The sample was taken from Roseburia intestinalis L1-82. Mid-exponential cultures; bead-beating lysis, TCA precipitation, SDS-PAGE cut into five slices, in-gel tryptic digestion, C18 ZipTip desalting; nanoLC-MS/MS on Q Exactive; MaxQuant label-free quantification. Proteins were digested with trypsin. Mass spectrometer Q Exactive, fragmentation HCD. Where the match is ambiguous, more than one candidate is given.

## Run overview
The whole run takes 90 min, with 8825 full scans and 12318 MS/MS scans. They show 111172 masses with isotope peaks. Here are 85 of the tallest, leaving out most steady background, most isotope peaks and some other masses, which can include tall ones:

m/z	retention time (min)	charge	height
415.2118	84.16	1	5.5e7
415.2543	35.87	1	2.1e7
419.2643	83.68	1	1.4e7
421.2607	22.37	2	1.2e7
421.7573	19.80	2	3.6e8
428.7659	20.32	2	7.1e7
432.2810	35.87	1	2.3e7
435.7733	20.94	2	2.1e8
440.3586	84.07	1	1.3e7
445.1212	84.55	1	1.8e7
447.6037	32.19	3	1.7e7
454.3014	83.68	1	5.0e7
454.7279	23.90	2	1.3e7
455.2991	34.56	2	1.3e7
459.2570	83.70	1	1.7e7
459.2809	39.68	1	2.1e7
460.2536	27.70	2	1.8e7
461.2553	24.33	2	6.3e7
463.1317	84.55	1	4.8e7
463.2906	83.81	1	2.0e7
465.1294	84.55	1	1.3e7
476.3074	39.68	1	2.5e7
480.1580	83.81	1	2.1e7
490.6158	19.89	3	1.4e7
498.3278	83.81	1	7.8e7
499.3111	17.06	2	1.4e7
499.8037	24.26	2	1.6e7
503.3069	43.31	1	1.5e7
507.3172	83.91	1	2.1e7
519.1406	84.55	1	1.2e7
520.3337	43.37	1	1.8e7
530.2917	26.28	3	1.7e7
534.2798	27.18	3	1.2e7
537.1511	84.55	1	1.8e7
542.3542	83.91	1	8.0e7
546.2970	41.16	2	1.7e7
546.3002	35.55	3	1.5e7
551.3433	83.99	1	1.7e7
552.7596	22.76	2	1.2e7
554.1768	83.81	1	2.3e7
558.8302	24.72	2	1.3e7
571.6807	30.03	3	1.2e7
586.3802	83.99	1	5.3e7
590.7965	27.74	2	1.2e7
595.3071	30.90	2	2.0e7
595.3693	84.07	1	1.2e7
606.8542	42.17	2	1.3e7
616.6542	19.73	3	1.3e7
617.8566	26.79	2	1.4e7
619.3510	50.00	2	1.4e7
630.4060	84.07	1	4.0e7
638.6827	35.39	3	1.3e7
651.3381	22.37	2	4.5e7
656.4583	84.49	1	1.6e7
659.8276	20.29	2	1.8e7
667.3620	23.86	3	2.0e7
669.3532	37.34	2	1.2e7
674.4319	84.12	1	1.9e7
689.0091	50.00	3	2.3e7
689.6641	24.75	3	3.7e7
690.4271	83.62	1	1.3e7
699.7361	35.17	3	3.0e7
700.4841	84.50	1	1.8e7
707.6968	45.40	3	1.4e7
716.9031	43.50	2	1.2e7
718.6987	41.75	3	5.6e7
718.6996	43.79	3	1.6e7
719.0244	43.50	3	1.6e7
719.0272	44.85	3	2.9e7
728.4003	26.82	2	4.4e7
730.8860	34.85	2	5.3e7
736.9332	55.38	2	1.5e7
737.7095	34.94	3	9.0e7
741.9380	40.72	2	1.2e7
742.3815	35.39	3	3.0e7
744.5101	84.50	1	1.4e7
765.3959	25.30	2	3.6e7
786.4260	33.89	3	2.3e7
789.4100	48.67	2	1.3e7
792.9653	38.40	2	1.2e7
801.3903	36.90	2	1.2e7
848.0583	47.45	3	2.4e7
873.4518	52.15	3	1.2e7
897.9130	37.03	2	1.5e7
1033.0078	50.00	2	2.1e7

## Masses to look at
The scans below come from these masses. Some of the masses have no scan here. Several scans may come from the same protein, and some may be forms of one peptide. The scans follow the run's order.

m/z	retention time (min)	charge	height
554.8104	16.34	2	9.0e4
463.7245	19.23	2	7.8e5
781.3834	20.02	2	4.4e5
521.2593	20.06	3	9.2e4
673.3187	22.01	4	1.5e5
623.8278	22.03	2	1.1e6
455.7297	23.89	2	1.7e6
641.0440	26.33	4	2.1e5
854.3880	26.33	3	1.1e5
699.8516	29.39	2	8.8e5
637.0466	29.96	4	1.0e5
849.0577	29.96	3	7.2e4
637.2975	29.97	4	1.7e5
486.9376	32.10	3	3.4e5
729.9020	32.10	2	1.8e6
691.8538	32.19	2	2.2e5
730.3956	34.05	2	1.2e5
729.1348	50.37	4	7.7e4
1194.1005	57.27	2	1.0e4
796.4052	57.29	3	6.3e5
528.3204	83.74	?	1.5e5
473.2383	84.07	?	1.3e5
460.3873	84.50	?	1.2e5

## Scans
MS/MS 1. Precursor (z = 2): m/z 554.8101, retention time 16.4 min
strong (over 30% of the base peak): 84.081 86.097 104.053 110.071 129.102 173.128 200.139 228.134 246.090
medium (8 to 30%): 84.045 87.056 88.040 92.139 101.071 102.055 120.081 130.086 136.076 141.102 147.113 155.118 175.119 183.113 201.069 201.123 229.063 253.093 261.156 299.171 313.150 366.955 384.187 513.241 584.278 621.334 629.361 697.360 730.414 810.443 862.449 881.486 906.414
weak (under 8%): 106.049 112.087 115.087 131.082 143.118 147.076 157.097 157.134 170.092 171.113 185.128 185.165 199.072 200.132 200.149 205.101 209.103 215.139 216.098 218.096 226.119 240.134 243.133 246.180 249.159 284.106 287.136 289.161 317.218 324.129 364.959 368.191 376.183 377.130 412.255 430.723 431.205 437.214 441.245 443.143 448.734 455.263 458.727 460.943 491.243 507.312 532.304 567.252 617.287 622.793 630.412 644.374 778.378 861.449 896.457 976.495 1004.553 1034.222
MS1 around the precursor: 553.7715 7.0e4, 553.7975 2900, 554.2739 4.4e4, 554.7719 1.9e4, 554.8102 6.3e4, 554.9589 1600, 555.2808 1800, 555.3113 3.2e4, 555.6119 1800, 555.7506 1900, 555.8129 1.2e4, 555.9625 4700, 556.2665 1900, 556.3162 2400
Fragment matches: y1 +K (147.113) | y2 +N (261.156) | y3 +D (376.183) | y4 +H (513.241) | y5 +A (584.278) | y6 +I (697.360) | y7 +L (810.443) | y8 +A (881.486) | y8++ (441.245) | b2 +NI (228.134) | b3 +A (299.171) | b4 +L (412.255) | y1-H2O (129.102) | y1-NH3 (130.086) | y5-NH3 (567.252) | a1 (87.056) | a2 (200.139) | int IA-CO (157.134) | int IA (185.128) | int AH (209.103) | int HD (253.093) | int AHD (324.129) | int IAHD (437.214) | imm(K-NH3) (84.081) | imm(L/I) (86.097) | imm(D) (88.040) | imm(H) (110.071)
Possible sequences: {"NIALIAHDNK": "confident, 99%"}
Another precursor seems to contribute: MNMTPSQAVK (2+), giving b2 (246.090) | y2 (246.180) | y3 (317.218) | b3 (377.130) | y6 (629.361) | y8 (861.449)

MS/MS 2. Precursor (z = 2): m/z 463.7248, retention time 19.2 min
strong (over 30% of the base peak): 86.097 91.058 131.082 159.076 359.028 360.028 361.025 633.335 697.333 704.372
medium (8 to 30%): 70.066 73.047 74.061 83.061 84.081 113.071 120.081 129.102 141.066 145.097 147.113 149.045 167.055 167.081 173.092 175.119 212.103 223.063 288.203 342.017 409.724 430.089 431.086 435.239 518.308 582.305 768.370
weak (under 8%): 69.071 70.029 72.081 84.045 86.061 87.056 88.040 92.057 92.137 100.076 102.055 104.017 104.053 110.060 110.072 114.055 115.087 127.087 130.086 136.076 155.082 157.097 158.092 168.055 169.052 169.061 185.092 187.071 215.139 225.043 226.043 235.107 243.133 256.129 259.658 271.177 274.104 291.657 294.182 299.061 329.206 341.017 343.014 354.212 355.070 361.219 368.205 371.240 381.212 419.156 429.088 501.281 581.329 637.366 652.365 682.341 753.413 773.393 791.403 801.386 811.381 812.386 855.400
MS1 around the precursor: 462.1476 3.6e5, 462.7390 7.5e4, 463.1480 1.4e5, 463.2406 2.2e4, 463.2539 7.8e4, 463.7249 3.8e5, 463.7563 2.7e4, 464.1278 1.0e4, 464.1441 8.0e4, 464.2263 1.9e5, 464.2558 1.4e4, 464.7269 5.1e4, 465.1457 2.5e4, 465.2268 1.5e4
Fragment matches: y1 +R (175.119) | y2 +I (288.203) | y3 +M[Oxidation] (435.239) | y4 +F (582.305) | y4++ (291.657) | y5 +D (697.333) | y6 +A (768.370) | y7 +S (855.400) | b2 +AS (159.076) | y1-NH3 (158.092) | y2-NH3 (271.177) | y3-CH4SO (371.240) | y4-CH4SO (518.308) | y4-CH4SO++ (259.658) | y5-CH4SO (633.335) | y6-CH4SO (704.372) | y7-CH4SO (791.403) | b2-H2O (141.066) | b3-H2O (212.103) | a2 (131.082) | int SAD (274.104) | imm(L/I) (86.097) | imm(D) (88.040) | imm(M) (104.053) | imm(F) (120.081)
Possible sequences: {"ASADFM[Oxidation]IR": "confident, 99%"}

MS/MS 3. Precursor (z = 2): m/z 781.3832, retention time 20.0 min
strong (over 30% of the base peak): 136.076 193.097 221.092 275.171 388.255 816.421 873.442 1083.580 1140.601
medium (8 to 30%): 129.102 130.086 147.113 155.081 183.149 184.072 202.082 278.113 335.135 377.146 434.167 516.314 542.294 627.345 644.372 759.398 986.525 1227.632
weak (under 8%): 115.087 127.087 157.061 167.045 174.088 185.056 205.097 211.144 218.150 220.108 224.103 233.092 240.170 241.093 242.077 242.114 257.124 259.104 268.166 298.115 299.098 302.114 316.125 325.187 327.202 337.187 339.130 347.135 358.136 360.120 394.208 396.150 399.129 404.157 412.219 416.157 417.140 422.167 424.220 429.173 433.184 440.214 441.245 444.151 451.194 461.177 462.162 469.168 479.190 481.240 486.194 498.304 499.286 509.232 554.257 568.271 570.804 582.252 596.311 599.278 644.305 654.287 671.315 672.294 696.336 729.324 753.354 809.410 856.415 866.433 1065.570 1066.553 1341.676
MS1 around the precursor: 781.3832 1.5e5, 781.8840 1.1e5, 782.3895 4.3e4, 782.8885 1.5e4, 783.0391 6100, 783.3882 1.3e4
Fragment matches: y1 +K (147.113) | y2 +A (218.150) | y3 +G (275.171) | y4 +I (388.255) | y5 +Q (516.314) | y6 +Q (644.372) | y7 +D (759.398) | y8 +G (816.421) | y9 +G (873.442) | y10 +L (986.525) | y11 +P (1083.580) | y11++ (542.294) | y12 +G (1140.601) | y12++ (570.804) | y13 +S (1227.632) | y14 +N (1341.676) | b2 +GY (221.092) | b3 +N (335.135) | b4 +S (422.167) | b5 +G (479.190) | y1-H2O (129.102) | y1-NH3 (130.086) | y5-NH3 (499.286) | y6-NH3 (627.345) | y9-NH3 (856.415) | y11-H2O (1065.570) | y11-NH3 (1066.553) | b4-H2O (404.157) | b5-H2O (461.177) | b5-NH3 (462.162) | b7-H2O (671.315) | b7-NH3 (672.294) | b8-NH3 (729.324) | a2 (193.097) | a5 (451.194) | int GP-CO (127.087) | int GP (155.081) | int NS-CO (174.088) | int PL-CO (183.149) | int NS-H2O (184.072) | int NS (202.082) | int PL (211.144) | int SGP-H2O (224.103) | int NSG-H2O (241.093) | int SGP (242.114) | int QQ (257.124) | int NSG (259.104) | int GPL (268.166) | int YN (278.113) | int GPLG (325.187) | int GGDQ (358.136) | int GDQQ (429.173) | int PLGGD (440.214) | int PLGGDQ (568.271) | imm(Y) (136.076)
Possible sequences: {"GYNSGPLGGDQQIGAK": "confident, 99%"}

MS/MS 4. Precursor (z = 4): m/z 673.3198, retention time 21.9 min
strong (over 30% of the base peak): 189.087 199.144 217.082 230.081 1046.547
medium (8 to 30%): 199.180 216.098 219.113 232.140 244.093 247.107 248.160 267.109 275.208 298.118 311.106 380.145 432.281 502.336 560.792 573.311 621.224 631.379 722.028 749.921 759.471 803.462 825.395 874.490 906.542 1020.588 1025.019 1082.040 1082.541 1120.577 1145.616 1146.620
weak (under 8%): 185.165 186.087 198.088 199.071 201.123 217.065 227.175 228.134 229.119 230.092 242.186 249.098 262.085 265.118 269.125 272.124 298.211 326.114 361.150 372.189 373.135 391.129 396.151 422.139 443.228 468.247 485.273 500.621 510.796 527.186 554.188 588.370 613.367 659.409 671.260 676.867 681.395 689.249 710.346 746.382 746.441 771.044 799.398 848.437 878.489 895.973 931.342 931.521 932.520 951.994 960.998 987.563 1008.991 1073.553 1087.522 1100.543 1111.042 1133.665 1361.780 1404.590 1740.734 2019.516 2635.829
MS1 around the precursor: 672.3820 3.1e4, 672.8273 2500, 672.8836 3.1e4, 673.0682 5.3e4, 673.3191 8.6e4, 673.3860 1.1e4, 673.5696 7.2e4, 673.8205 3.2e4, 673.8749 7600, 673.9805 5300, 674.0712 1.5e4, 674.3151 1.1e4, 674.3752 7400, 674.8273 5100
Fragment matches: y2 +KK (275.208) | y4 +NI (502.336) | y5 +E (631.379) | y6 +K (759.471) | y7 +F (906.542) | y8 +N (1020.588) | y8++ (510.796) | y9 +I (1133.665) | y11 +EV (1361.780) | y11++ (681.395) | y12++ +H (749.921) | y14++ +YE (895.973) | y16++ +EE (1025.019) | y17++ +N (1082.040) | b2 +SE (217.082) | b3 +Y (380.145) | b4 +M[Oxidation] (527.186) | y5-H2O (613.367) | y15-NH3++ (951.994) | b2-H2O (199.071) | a2 (189.087) | int KEN (372.189) | int NEE (373.135) | int M[Oxidation]NE (391.129) | int EHE (396.151) | int KENI (485.273) | int EYM[Oxidation]N (554.188) | y17++ 13C (1082.541)
Possible sequences: {"SEYM[Oxidation]NEEYEHEVINFKENIKK picked at isotope +1": "confident, 98%"}

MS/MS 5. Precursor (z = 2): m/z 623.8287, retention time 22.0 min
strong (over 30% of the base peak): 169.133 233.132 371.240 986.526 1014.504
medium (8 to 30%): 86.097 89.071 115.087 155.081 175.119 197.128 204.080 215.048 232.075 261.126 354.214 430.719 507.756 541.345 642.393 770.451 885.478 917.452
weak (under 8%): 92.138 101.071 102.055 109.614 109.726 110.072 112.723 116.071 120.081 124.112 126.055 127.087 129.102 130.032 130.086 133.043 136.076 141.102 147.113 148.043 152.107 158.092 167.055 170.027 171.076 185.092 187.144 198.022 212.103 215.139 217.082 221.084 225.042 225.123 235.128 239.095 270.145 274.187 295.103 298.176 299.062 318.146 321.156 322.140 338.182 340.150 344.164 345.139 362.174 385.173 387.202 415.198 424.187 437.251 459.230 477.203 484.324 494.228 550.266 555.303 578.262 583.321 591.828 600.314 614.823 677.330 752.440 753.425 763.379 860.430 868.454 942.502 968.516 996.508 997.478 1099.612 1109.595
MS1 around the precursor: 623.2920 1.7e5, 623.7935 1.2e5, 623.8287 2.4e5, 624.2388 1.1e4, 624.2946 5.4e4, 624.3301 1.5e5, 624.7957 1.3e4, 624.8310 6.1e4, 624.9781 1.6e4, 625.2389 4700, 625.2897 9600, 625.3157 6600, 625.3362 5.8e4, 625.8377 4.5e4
Fragment matches: y1 +R (175.119) | y2 +V (274.187) | y3 +P (371.240) | y4 +L (484.324) | y5 +G (541.345) | y6 +T (642.393) | y7 +Q (770.451) | y8 +D (885.478) | y9 +T (986.526) | y10 +I (1099.612) | b2 +M[Oxidation]I (261.126) | b3 +T (362.174) | b4 +D (477.203) | y1-NH3 (158.092) | y3-NH3 (354.214) | y7-H2O (752.440) | y7-NH3 (753.425) | y8-NH3 (868.454) | y9-H2O (968.516) | b2-CH4SO (197.128) | b3-CH4SO (298.176) | b3-H2O (344.164) | a2 (233.132) | precursor-CH4SO++ (591.828) | precursor-H2O++ (614.823) | int IT-CO (187.144) | int IT (215.139) | int TD (217.082) | int TDQ (345.139) | imm(L/I) (86.097) | imm(Q) (101.071)
Possible sequences: {"M[Oxidation]ITDQTGLPVR": "confident, 99%"}

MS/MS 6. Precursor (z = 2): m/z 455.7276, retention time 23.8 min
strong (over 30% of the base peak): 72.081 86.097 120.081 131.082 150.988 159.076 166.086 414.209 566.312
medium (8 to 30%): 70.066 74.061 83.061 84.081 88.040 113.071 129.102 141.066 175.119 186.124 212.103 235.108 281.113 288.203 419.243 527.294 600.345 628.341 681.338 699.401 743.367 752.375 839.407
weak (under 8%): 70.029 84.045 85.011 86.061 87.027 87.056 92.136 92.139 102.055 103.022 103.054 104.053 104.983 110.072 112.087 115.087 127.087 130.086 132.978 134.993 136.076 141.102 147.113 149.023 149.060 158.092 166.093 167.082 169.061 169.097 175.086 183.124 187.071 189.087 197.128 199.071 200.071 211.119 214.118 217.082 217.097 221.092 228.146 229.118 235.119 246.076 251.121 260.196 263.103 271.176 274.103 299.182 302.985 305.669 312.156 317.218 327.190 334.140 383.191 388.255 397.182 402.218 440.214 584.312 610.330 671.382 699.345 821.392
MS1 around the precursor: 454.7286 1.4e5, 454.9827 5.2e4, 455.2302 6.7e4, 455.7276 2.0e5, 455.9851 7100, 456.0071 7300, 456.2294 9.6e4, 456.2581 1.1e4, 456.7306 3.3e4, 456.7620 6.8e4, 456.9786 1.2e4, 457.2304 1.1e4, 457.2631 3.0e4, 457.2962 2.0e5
Against scan 2, this peptide measures about 15.99 Da lighter. Shared peaks include scan 2's b2, y1 and y2. Shifted by that mass: scan 2's y3 to 419.243, y4 to 566.312, y5 to 681.338, y6 to 752.375, y7 to 839.407.
Fragment matches: y1 +R (175.119) | y2 +I (288.203) | y3 +M (419.243) | y4 +F (566.312) | y5 +D (681.338) | y6 +A (752.375) | y7 +S (839.407) | b2 +AS (159.076) | y1-NH3 (158.092) | y2-NH3 (271.176) | y3-NH3 (402.218) | y7-H2O (821.392) | b2-H2O (141.066) | b3-H2O (212.103) | a2 (131.082) | int AD (187.071) | int DF-CO (235.108) | int DF (263.103) | int SAD (274.103) | int ADF (334.140) | imm(L/I) (86.097) | imm(D) (88.040) | imm(M) (104.053) | imm(R-NH3) (112.087) | imm(F) (120.081)
Possible sequences: {"ASADFMIR": "confident, 99%"}

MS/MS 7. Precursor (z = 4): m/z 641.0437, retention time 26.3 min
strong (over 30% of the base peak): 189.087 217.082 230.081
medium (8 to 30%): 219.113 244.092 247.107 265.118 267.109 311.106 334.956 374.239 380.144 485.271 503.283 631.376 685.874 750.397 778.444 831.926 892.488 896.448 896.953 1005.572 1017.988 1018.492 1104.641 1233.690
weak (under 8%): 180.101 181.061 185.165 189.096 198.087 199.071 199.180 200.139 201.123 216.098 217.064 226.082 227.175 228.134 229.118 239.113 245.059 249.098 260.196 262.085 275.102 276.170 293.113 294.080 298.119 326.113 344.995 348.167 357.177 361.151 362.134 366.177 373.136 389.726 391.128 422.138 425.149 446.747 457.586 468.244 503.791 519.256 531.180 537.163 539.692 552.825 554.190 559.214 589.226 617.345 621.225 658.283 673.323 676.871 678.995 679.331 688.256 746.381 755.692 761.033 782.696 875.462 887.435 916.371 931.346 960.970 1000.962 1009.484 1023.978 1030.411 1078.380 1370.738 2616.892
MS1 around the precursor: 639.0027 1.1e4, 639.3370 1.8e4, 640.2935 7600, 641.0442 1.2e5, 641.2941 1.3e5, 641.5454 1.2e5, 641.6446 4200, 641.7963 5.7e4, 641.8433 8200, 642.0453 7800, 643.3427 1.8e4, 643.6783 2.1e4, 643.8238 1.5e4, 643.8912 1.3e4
Fragment matches: y2 +IK (260.196) | y3 +N (374.239) | y4 +E (503.283) | y5 +K (631.376) | y6 +F (778.444) | y6++ (389.726) | y7 +N (892.488) | y7++ (446.747) | y8 +I (1005.572) | y9 +V (1104.641) | y9++ (552.825) | y10 +E (1233.690) | y10++ (617.345) | y11 +H (1370.738) | y11++ (685.874) | y11+++ (457.586) | y12++ +E (750.397) | y13++ +Y (831.926) | y14++ +E (896.448) | y15++ +E (960.970) | y16++ +N (1017.988) | y16+++ (678.995) | b2 +SE (217.082) | b3 +Y (380.144) | y4-H2O (485.271) | y7-NH3 (875.462) | y11-H2O++ (676.871) | y14-H2O++ (887.435) | y16-NH3++ (1009.484) | b2-H2O (199.071) | b3-H2O (362.134) | a2 (189.087) | int IN-CO (200.139) | int EV-CO (201.123) | int NE-CO (216.098) | int NE-H2O (226.082) | int IN (228.134) | int EV (229.118) | int EH-CO (239.113) | int NE (244.092) | int EH-H2O (249.098) | int M[Oxidation]N (262.085) | int EY-CO (265.118) | int EH (267.109) | int EY-H2O (275.102) | int FK (276.170) | int EY (293.113) | int YM[Oxidation] (311.106) | int HEV-H2O (348.167) | int ENI (357.177) | int HEV (366.177) | int NEE (373.136) | int M[Oxidation]NE (391.128) | int YM[Oxidation]N (425.149) | int NFKE (519.256) | int EYM[Oxidation]N (554.190) | int EYEH (559.214) | y16+++ 13C (679.331) | y14++ 13C (896.953) | y16++ 13C (1018.492)
Possible sequences: {"SEYM[Oxidation]NEEYEHEVINFKENIK": "confident, 99%"}

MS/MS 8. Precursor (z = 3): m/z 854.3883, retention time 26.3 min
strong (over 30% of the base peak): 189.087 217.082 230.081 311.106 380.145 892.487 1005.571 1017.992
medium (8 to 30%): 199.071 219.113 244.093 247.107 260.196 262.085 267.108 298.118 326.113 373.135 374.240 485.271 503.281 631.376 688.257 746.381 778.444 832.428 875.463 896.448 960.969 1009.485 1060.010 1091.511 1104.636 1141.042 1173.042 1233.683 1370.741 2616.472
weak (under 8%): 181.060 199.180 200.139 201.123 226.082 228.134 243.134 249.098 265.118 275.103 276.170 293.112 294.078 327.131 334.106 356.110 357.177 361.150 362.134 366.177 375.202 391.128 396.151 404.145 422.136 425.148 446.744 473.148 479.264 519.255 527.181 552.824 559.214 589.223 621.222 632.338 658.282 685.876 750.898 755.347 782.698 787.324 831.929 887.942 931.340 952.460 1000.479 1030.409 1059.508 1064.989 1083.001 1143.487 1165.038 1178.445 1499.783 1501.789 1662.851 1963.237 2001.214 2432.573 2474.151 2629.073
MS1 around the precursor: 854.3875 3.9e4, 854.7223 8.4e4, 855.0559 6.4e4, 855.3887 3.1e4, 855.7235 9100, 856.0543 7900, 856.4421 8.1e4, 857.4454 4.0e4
Same neutral mass as scan 7, in a different charge state and at about the same time. The peaks in common include that scan's y9++, y10, y11, y11++, y13++, y14++, y15++ and y16++.
Fragment matches: y2 +IK (260.196) | y3 +N (374.240) | y4 +E (503.281) | y5 +K (631.376) | y6 +F (778.444) | y7 +N (892.487) | y7++ (446.744) | y8 +I (1005.571) | y9 +V (1104.636) | y9++ (552.824) | y10 +E (1233.683) | y11 +H (1370.741) | y11++ (685.876) | y12 +E (1499.783) | y13 +Y (1662.851) | y13++ (831.929) | y14++ +E (896.448) | y15++ +E (960.969) | y16++ +N (1017.992) | y17++ +M[Oxidation] (1091.511) | y18++ +Y (1173.042) | b2 +SE (217.082) | b3 +Y (380.145) | b4 +M[Oxidation] (527.181) | y4-H2O (485.271) | y7-NH3 (875.463) | y14-NH3++ (887.942) | y15-NH3++ (952.460) | y16-NH3++ (1009.485) | y17-CH4SO++ (1059.508) | y17-NH3++ (1083.001) | y18-CH4SO++ (1141.042) | b2-H2O (199.071) | b3-H2O (362.134) | a2 (189.087) | int IN-CO (200.139) | int NE-H2O (226.082) | int IN (228.134) | int NE (244.093) | int EH-H2O (249.098) | int M[Oxidation]N (262.085) | int EY-CO (265.118) | int EH (267.108) | int EY-H2O (275.103) | int FK (276.170) | int EY (293.112) | int YM[Oxidation] (311.106) | int ENI (357.177) | int HEV (366.177) | int NEE (373.135) | int INF (375.202) | int M[Oxidation]NE (391.128) | int EHE (396.151) | int YM[Oxidation]N (425.148) | int HEVI (479.264) | int NFKE (519.255) | int EYEH (559.214)
Possible sequences: {"SEYM[Oxidation]NEEYEHEVINFKENIK": "confident, 99%"}

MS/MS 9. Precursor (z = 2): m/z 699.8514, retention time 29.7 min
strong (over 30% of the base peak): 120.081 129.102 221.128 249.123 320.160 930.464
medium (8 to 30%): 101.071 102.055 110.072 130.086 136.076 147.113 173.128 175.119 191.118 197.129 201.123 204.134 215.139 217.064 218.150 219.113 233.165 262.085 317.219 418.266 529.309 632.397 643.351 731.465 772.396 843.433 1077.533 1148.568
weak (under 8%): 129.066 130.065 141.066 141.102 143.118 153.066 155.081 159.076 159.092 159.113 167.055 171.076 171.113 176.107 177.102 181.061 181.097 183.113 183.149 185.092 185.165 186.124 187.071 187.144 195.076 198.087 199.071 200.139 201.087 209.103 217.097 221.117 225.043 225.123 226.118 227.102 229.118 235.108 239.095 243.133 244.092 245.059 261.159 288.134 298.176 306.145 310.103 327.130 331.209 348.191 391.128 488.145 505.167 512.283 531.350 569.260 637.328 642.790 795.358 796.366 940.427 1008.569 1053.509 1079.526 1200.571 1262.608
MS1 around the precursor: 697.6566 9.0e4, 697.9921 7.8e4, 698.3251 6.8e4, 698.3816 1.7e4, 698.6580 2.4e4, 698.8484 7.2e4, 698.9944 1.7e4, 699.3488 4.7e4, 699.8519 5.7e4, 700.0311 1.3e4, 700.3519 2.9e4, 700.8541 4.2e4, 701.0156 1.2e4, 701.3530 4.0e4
Fragment matches: y1 +K (147.113) | y2 +G (204.134) | y3 +I (317.219) | y4 +T (418.266) | y5 +L (531.350) | y6 +T (632.397) | y7 +V (731.465) | y9 +NY (1008.569) | b2 +M[Oxidation]N (262.085) | b3 +E (391.128) | b4 +N (505.167) | y1-H2O (129.102) | y1-NH3 (130.086) | y2-H2O (186.124) | b2-CH4SO (198.087) | b2-NH3 (245.059) | b3-CH4SO (327.130) | b4-NH3 (488.145) | imm(E) (102.055) | imm(Y) (136.076)
Possible sequences: {"M[Oxidation]NENYVTLTIGK": "confident, 99%"}
Another precursor seems to contribute: TFAFSAENPTGVR (2+), giving y1 (175.119) | b2 (249.123) | b3 (320.160) | y3 (331.209) | y5 (529.309) | y6 (643.351) | y7 (772.396) | y8 (843.433) | y9 (930.464) | y10 (1077.533) | y11 (1148.568)

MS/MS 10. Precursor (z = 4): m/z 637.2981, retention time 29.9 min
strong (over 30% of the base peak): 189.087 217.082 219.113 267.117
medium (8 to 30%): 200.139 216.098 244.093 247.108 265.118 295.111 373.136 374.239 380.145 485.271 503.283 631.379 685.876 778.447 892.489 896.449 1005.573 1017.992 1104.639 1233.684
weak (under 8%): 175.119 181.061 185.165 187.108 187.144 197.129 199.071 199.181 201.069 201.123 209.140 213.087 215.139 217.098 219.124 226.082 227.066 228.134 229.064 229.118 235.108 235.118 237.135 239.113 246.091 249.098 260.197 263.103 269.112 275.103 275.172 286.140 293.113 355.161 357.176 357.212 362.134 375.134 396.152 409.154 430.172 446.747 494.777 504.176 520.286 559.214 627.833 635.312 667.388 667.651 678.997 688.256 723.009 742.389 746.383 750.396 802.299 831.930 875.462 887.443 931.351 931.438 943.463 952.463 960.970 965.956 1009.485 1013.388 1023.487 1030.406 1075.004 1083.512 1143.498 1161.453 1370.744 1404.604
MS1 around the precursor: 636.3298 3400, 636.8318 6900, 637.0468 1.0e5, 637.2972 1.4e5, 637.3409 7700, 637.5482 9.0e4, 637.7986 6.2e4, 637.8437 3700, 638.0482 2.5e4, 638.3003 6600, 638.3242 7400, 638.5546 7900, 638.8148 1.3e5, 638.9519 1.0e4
Fragment matches: y2 +IK (260.197) | y3 +N (374.239) | y4 +E (503.283) | y5 +K (631.379) | y6 +F (778.447) | y7 +N (892.489) | y7++ (446.747) | y8 +I (1005.573) | y9 +V (1104.639) | y10 +E (1233.684) | y11 +H (1370.744) | y11++ (685.876) | y12++ +E (750.396) | y13++ +Y (831.930) | y14++ +E (896.449) | y15++ +E (960.970) | y16++ +N (1017.992) | y16+++ (678.997) | y17++ +M (1083.512) | b2 +SE (217.082) | b3 +Y (380.145) | y3-NH3 (357.212) | y4-H2O (485.271) | y7-NH3 (875.462) | y8-NH3++ (494.777) | y14-H2O++ (887.443) | y15-NH3++ (952.463) | y16-NH3++ (1009.485) | y17-NH3++ (1075.004) | b2-H2O (199.071) | b3-H2O (362.134) | a2 (189.087) | int IN-CO (200.139) | int EV-CO (201.123) | int NE-CO (216.098) | int NE-H2O (226.082) | int IN (228.134) | int EV (229.118) | int NE (244.093) | int MN (246.091) | int EY-CO (265.118) | int YM-CO (267.117) | int EY-H2O (275.103) | int EY (293.113) | int YM (295.111) | int ENI (357.176) | int NEE (373.136) | int MNE (375.134) | int EHE (396.152) | int YMN (409.154) | int YEH (430.172) | int MNEE (504.176) | int EYEH (559.214)
Possible sequences: {"SEYMNEEYEHEVINFKENIK picked at isotope +1": "confident, 99%"}

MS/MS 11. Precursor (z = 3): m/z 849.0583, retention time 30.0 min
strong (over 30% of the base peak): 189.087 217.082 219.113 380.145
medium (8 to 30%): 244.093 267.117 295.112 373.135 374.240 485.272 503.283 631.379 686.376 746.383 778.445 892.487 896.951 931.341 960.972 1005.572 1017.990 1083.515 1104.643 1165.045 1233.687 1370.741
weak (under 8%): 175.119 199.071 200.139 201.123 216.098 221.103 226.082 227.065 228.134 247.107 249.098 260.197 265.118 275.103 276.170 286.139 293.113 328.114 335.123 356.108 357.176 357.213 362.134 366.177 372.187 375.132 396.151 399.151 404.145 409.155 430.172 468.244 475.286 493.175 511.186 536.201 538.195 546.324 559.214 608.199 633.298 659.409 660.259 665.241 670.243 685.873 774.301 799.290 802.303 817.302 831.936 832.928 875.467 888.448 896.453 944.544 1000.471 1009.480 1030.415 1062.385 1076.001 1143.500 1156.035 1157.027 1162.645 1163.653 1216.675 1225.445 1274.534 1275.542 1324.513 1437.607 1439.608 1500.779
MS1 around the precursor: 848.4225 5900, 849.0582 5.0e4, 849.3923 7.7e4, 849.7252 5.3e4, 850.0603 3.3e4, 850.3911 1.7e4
Compared with scan 8, this peptide measures about 15.99 Da lighter. Recurring here: scan 8's y9, y10, y11, y11++, y13++, y14++, y15++ and y16++. Shifted by that mass, divided by the ion's charge: that scan's b4 to 511.186, y17++ to 1083.515, y18++ to 1165.045.
Fragment matches: y2 +IK (260.197) | y3 +N (374.240) | y4 +E (503.283) | y5 +K (631.379) | y6 +F (778.445) | y7 +N (892.487) | y8 +I (1005.572) | y9 +V (1104.643) | y10 +E (1233.687) | y11 +H (1370.741) | y11++ (685.873) | y13++ +YE (831.936) | y14++ +E (896.453) | y15++ +E (960.972) | y16++ +N (1017.990) | y17++ +M (1083.515) | y18++ +Y (1165.045) | b2 +SE (217.082) | b3 +Y (380.145) | b4 +M (511.186) | y3-NH3 (357.213) | y4-H2O (485.272) | y7-NH3 (875.467) | y16-NH3++ (1009.480) | y18-H2O++ (1156.035) | b2-H2O (199.071) | b3-H2O (362.134) | b4-H2O (493.175) | b5-NH3 (608.199) | a2 (189.087) | int IN-CO (200.139) | int NE-CO (216.098) | int NE-H2O (226.082) | int IN (228.134) | int NE (244.093) | int EY-CO (265.118) | int YM-CO (267.117) | int EY-H2O (275.103) | int FK (276.170) | int EY (293.113) | int YM (295.112) | int ENI (357.176) | int HEV (366.177) | int KEN (372.187) | int NEE (373.135) | int MNE (375.132) | int EHE (396.151) | int YMN (409.155) | int YEH (430.172) | int NEEY (536.201) | int EYMN (538.195) | int EYEH (559.214) | y11++ 13C (686.376) | y14++ 13C (896.951)
Possible sequences: {"SEYMNEEYEHEVINFKENIK": "confident, 99%"}

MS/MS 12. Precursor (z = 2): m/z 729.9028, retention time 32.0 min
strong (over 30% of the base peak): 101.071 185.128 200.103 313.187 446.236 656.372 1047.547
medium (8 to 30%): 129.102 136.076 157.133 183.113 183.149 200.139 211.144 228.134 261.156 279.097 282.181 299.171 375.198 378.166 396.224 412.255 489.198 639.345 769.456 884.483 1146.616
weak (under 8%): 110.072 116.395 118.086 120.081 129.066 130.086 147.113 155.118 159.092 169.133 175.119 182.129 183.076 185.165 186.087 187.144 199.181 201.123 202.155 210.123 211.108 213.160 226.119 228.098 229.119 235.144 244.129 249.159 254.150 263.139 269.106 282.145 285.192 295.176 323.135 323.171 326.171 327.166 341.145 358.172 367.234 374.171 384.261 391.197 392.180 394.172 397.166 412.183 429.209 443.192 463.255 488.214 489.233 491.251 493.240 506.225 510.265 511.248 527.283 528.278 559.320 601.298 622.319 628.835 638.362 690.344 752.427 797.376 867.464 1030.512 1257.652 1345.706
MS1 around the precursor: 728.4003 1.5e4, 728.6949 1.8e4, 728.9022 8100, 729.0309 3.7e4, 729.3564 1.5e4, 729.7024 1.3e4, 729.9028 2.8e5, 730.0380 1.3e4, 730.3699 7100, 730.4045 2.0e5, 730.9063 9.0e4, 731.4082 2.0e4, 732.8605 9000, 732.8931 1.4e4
Fragment matches: y1 +K (147.113) | y2 +N (261.156) | y3 +N (375.198) | y4 +A (446.236) | y5 +I (559.320) | y6 +P (656.372) | y7 +I (769.456) | y8 +D (884.483) | y9 +Y (1047.547) | y10 +V (1146.616) | y12 +AQ (1345.706) | b2 +IA (185.128) | b3 +Q (313.187) | b4 +V (412.255) | b6 +YD (690.344) | y1-H2O (129.102) | y1-NH3 (130.086) | y2-NH3 (244.129) | y3-NH3 (358.172) | y4-NH3 (429.209) | y6-NH3 (639.345) | y7-NH3 (752.427) | y8-NH3 (867.464) | y9-NH3 (1030.512) | y11-NH3 (1257.652) | y11-H2O++ (628.835) | b3-H2O (295.176) | a2 (157.133) | a3 (285.192) | a4 (384.261) | int IP-CO (183.149) | int AN (186.087) | int AQ (200.103) | int QV-CO (200.139) | int DI-CO (201.123) | int IP (211.144) | int QV (228.134) | int DI (229.119) | int VY-CO (235.144) | int VY (263.139) | int YD (279.097) | int PIA (282.181) | int AQV (299.171) | int DIP (326.171) | int VYD (378.166) | int QVY (391.197) | int YDI (392.180) | int PIAN (396.224) | int YDIP (489.233) | int VYDI (491.251) | int QVYD (506.225) | int PIANN (510.265) | imm(Q) (101.071) | imm(Y) (136.076)
Possible sequences: {"IAQVYDIPIANNK": "confident, 99%"}

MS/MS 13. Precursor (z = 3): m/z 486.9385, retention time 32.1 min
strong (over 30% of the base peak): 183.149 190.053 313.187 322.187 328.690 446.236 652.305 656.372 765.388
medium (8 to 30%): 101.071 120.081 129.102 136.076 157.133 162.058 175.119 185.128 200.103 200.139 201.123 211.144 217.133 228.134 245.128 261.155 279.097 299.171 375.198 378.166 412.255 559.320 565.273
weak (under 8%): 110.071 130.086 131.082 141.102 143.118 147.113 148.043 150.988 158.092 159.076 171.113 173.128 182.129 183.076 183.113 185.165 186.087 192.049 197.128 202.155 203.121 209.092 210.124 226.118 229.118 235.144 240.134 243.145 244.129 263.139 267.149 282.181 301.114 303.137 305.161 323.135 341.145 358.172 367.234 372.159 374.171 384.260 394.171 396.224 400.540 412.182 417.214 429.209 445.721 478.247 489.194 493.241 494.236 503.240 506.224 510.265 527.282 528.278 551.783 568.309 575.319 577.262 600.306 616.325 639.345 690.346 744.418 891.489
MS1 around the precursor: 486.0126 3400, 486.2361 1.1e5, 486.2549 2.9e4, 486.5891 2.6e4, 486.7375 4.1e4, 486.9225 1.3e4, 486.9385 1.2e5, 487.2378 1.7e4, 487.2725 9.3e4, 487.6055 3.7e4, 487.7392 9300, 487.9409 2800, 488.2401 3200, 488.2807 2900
The same neutral mass as scan 12, at another charge and at about the same time. The peaks in common include that scan's b4, b6, y1, y2, y3, y4, y5 and y6.
Fragment matches: y1 +K (147.113) | y2 +N (261.155) | y2++ (131.082) | y3 +N (375.198) | y4 +A (446.236) | y5 +I (559.320) | y6 +P (656.372) | y6++ (328.690) | b2 +IA (185.128) | b3 +Q (313.187) | b4 +V (412.255) | b5 +Y (575.319) | b6 +D (690.346) | y1-H2O (129.102) | y1-NH3 (130.086) | y2-H2O (243.145) | y2-NH3 (244.129) | y3-NH3 (358.172) | y4-NH3 (429.209) | y6-NH3 (639.345) | a2 (157.133) | a4 (384.260) | int PIA (282.181) | int AQV (299.171) | int VYD (378.166) | int PIAN (396.224) | int QVYD (506.224) | int PIANN (510.265) | imm(Q) (101.071) | imm(Y) (136.076)
Possible sequences: {"IAQVYDIPIANNK": "confident, 99%"}

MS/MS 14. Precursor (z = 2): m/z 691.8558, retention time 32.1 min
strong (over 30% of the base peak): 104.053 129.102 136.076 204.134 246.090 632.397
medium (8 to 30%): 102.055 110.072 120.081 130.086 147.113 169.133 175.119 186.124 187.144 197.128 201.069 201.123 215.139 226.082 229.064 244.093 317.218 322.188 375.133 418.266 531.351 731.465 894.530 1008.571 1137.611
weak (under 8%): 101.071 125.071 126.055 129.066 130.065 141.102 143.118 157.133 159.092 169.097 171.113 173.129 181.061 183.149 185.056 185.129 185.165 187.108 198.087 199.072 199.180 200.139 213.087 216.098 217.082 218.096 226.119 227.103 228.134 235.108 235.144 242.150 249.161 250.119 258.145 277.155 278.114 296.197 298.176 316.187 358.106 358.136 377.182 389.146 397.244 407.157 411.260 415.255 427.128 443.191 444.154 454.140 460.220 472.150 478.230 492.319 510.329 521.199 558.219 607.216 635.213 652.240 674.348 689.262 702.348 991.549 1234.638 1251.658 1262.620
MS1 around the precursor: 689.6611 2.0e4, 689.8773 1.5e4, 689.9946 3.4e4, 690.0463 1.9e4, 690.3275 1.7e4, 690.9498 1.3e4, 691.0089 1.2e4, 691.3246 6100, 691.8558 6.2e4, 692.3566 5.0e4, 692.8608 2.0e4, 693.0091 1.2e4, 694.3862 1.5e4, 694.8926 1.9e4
Compared with scan 9, this peptide measures about 15.99 Da lighter. Recurring here: scan 9's y1, y2, y3, y4, y5, y6, y7 and y9. Shifted by that mass: that scan's b2 to 246.090, b3 to 375.133.
Fragment matches: y1 +K (147.113) | y2 +G (204.134) | y3 +I (317.218) | y4 +T (418.266) | y5 +L (531.351) | y6 +T (632.397) | y7 +V (731.465) | y8 +Y (894.530) | y9 +N (1008.571) | y10 +E (1137.611) | y11 +N (1251.658) | b2 +MN (246.090) | b3 +E (375.133) | b5 +NY (652.240) | y1-H2O (129.102) | y1-NH3 (130.086) | y2-H2O (186.124) | y2-NH3 (187.108) | y9-NH3 (991.549) | y11-NH3 (1234.638) | b2-NH3 (229.064) | b3-NH3 (358.106) | b4-NH3 (472.150) | b5-NH3 (635.213) | a2 (218.096) | int IG-CO (143.118) | int IG (171.113) | int VT-CO (173.129) | int TL-CO (187.144) | int TL-H2O (197.128) | int VT (201.123) | int TL (215.139) | int NE-CO (216.098) | int NE-H2O (226.082) | int NE (244.093) | int NY-CO (250.119) | int NY (278.114) | int TLT-H2O (298.176) | int TLT (316.187) | int NEN (358.136) | int NYV (377.182) | int ENY-H2O (389.146) | int ENY (407.157) | int VTLT (415.255) | int NYVT (478.230) | int NENY (521.199) | imm(E) (102.055) | imm(M) (104.053) | imm(Y) (136.076)
Possible sequences: {"MNENYVTLTIGK": "confident, 99%"}

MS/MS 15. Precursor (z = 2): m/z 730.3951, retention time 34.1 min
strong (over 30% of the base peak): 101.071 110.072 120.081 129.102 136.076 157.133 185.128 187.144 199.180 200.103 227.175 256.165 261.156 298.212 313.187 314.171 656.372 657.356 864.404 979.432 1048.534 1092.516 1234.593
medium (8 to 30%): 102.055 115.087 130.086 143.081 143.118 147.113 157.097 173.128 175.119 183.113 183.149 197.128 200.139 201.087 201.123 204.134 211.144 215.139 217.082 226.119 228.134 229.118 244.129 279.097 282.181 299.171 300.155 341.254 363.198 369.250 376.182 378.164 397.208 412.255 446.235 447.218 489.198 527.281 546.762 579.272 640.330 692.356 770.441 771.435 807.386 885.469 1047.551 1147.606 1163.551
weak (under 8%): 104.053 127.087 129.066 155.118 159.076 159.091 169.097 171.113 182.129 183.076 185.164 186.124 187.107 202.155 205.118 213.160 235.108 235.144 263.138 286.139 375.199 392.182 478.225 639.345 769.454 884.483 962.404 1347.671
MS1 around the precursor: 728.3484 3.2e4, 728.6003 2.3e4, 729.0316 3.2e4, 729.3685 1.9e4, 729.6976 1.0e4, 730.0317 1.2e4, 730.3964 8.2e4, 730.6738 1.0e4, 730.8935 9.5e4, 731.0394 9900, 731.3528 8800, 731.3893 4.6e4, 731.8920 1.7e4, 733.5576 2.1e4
Compared with scan 13, the neutral mass is about 0.98 Da heavier. Shared peaks include scan 13's b2, b3, b4, y1 and y2. Moved by the same mass: scan 13's y3 to 376.182, y4 to 447.218, y6 to 657.356.
Fragment matches: y1 +K (147.113) | y2 +N (261.156) | y3 +N[Deamidated] (376.182) | y4 +A (447.218) | y6 +PI (657.356) | y7 +I (770.441) | y8 +D (885.469) | y9 +Y (1048.534) | y10 +V (1147.606) | b2 +IA (185.128) | b3 +Q (313.187) | b4 +V (412.255) | y1-H2O (129.102) | y1-NH3 (130.086) | y2-NH3 (244.129) | y6-NH3 (640.330) | a2 (157.133) | int PIA (282.181) | int AQV (299.171) | int IAN[Deamidated] (300.155) | int VYD (378.164) | int YDI (392.182) | int PIAN[Deamidated] (397.208) | imm(Q) (101.071) | imm(Y) (136.076)
Possible sequences: {"IAQVYDIPIAN[Deamidated]NK": "probable, 95%"}

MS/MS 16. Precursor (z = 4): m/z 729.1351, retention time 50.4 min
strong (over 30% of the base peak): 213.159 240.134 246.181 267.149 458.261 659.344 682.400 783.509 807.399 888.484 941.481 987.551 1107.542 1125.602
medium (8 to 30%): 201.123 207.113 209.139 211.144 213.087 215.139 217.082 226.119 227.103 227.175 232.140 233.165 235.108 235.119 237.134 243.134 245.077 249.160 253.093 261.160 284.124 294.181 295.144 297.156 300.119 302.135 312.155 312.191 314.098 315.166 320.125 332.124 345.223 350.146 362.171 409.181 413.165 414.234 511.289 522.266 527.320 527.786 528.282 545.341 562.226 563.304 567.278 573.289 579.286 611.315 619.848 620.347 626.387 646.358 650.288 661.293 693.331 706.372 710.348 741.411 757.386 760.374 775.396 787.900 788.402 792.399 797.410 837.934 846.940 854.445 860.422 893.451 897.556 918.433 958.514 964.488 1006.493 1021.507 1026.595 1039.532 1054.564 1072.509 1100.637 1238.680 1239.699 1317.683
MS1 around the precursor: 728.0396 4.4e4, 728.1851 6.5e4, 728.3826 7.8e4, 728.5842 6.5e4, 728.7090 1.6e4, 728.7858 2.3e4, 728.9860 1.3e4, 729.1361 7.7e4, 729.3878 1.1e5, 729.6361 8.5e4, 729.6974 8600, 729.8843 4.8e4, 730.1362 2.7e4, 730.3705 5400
Fragment matches: y2 +VK (246.181) | y4 +PD (458.261) | y5 +D (573.289) | y6 +H (710.348) | y7 +P (807.399) | y9 +AQ (1006.493) | y10 +T (1107.542) | y12 +PL (1317.683) | y12++ (659.344) | y14++ +SD (760.374) | b2 +IV (213.159) | b5 +EGK (527.320) | b6 +V (626.387) | b7 +D (741.411) | b8 +F (888.484) | b9 +V (987.551) | b10 +I (1100.637) | y8-NH3 (918.433) | int PLT-H2O (294.181) | int AQP (297.156) | int SDP (300.119) | int PDV (312.155) | int PLT (312.191) | int EGK (315.166) | int PHD (350.146) | int VDF (362.171) | int VEGK (414.234) | int PLTAQ (511.289) | int PHDPD (562.226) | int PHDPDV (661.293)
Possible sequences: {"IVEGKVDFVIFFSDPLTAQPHDPDVK": "confident, 99%"}

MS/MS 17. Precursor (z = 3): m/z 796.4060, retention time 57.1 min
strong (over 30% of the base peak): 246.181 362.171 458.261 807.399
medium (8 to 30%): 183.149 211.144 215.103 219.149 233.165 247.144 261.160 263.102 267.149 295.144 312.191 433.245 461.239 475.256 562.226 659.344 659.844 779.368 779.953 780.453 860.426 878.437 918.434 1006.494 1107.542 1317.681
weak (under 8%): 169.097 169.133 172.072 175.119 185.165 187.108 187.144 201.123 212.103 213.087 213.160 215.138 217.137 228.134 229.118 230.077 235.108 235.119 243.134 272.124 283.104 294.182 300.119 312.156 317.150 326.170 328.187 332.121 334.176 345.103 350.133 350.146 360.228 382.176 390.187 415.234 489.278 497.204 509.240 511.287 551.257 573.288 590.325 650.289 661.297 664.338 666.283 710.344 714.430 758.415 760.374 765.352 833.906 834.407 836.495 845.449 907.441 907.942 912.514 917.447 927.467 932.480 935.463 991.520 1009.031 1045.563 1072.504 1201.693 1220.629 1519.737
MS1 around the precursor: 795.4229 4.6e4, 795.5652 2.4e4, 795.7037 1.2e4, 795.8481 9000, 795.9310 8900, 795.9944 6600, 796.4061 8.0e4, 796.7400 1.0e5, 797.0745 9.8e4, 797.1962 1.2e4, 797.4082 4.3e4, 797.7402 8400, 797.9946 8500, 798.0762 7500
Compared with scan 16, this peptide measures about 526.32 Da lighter. Shared peaks include that scan's y5, y6, y7, y9, y10, y12, y12++ and y14++. Moved by the same mass: that scan's b7 to 215.103 (b2 here), b8 to 362.171 (b3 here), b9 to 461.239 (b4 here).
Fragment matches: y2 +VK (246.181) | y4 +PD (458.261) | y5 +D (573.288) | y6 +H (710.344) | y7 +P (807.399) | y8 +Q (935.463) | y9 +A (1006.494) | y10 +T (1107.542) | y11 +L (1220.629) | y12 +P (1317.681) | y12++ (659.344) | y14 +SD (1519.737) | y14++ (760.374) | y15++ +F (833.906) | y16++ +F (907.441) | b2 +VD (215.103) | b3 +F (362.171) | b4 +V (461.239) | y8-H2O (917.447) | y8-NH3 (918.434) | a2 (187.108) | a3 (334.176) | a4 (433.245) | int PL-CO (183.149) | int VI-CO (185.165) | int LT-CO (187.144) | int PL (211.144) | int DP (213.087) | int VI (213.160) | int LT (215.138) | int FV-CO (219.149) | int IF-CO (233.165) | int FS (235.108) | int PH (235.119) | int FV (247.144) | int IF (261.160) | int DF (263.102) | int FF-CO (267.149) | int PLT-H2O (294.182) | int FF (295.144) | int SDP (300.119) | int PDV (312.156) | int PLT (312.191) | int DPL (326.170) | int FSD-H2O (332.121) | int FSD (350.133) | int PHD (350.146) | int FVI (360.228) | int FFS (382.176) | int DFVI (475.256) | int FFSD (497.204) | int PLTAQ (511.287) | int PHDPD (562.226) | int PHDPDV (661.297) | y12++ 13C (659.844) | y15++ 13C (834.407) | y16++ 13C (907.942)
Possible sequences: {"VDFVIFFSDPLTAQPHDPDVK": "confident, 99%"}

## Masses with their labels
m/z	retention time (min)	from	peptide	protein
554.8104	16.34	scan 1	NIALIAHDNK	mgsA
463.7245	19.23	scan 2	ASADFM[Oxidation]IR	mgsA
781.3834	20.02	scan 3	GYNSGPLGGDQQIGAK	mgsA
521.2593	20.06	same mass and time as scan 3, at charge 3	GYNSGPLGGDQQIGAK	mgsA
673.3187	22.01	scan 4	SEYM[Oxidation]NEEYEHEVINFKENIKK picked at isotope +1	mgsA
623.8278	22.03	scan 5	M[Oxidation]ITDQTGLPVR	mgsA
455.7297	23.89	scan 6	ASADFMIR	mgsA
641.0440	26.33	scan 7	SEYM[Oxidation]NEEYEHEVINFKENIK	mgsA
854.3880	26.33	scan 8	SEYM[Oxidation]NEEYEHEVINFKENIK	mgsA
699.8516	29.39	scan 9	M[Oxidation]NENYVTLTIGK	mgsA
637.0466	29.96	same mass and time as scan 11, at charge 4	SEYMNEEYEHEVINFKENIK	mgsA
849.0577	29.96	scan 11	SEYMNEEYEHEVINFKENIK	mgsA
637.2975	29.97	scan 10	SEYMNEEYEHEVINFKENIK picked at isotope +1	mgsA
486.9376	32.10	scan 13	IAQVYDIPIANNK	mgsA
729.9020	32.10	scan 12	IAQVYDIPIANNK	mgsA
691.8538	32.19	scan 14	MNENYVTLTIGK	mgsA
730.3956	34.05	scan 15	IAQVYDIPIAN[Deamidated]NK	mgsA
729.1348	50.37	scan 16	IVEGKVDFVIFFSDPLTAQPHDPDVK	mgsA
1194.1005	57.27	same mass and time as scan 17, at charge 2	VDFVIFFSDPLTAQPHDPDVK	mgsA
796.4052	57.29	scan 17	VDFVIFFSDPLTAQPHDPDVK	mgsA
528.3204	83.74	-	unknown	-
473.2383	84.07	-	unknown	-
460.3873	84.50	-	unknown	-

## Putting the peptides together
- Scans 1, 2, 3, 4, 5, 6, 7, 8, 9, 10, 11, 12, 13, 14, 15, 16 and 17: 10 peptides of Methylglyoxal synthase (mgsA, C7G800). These scans cover residues 4-15, 18-27, 56-108 and 113-154 of its 159 residues.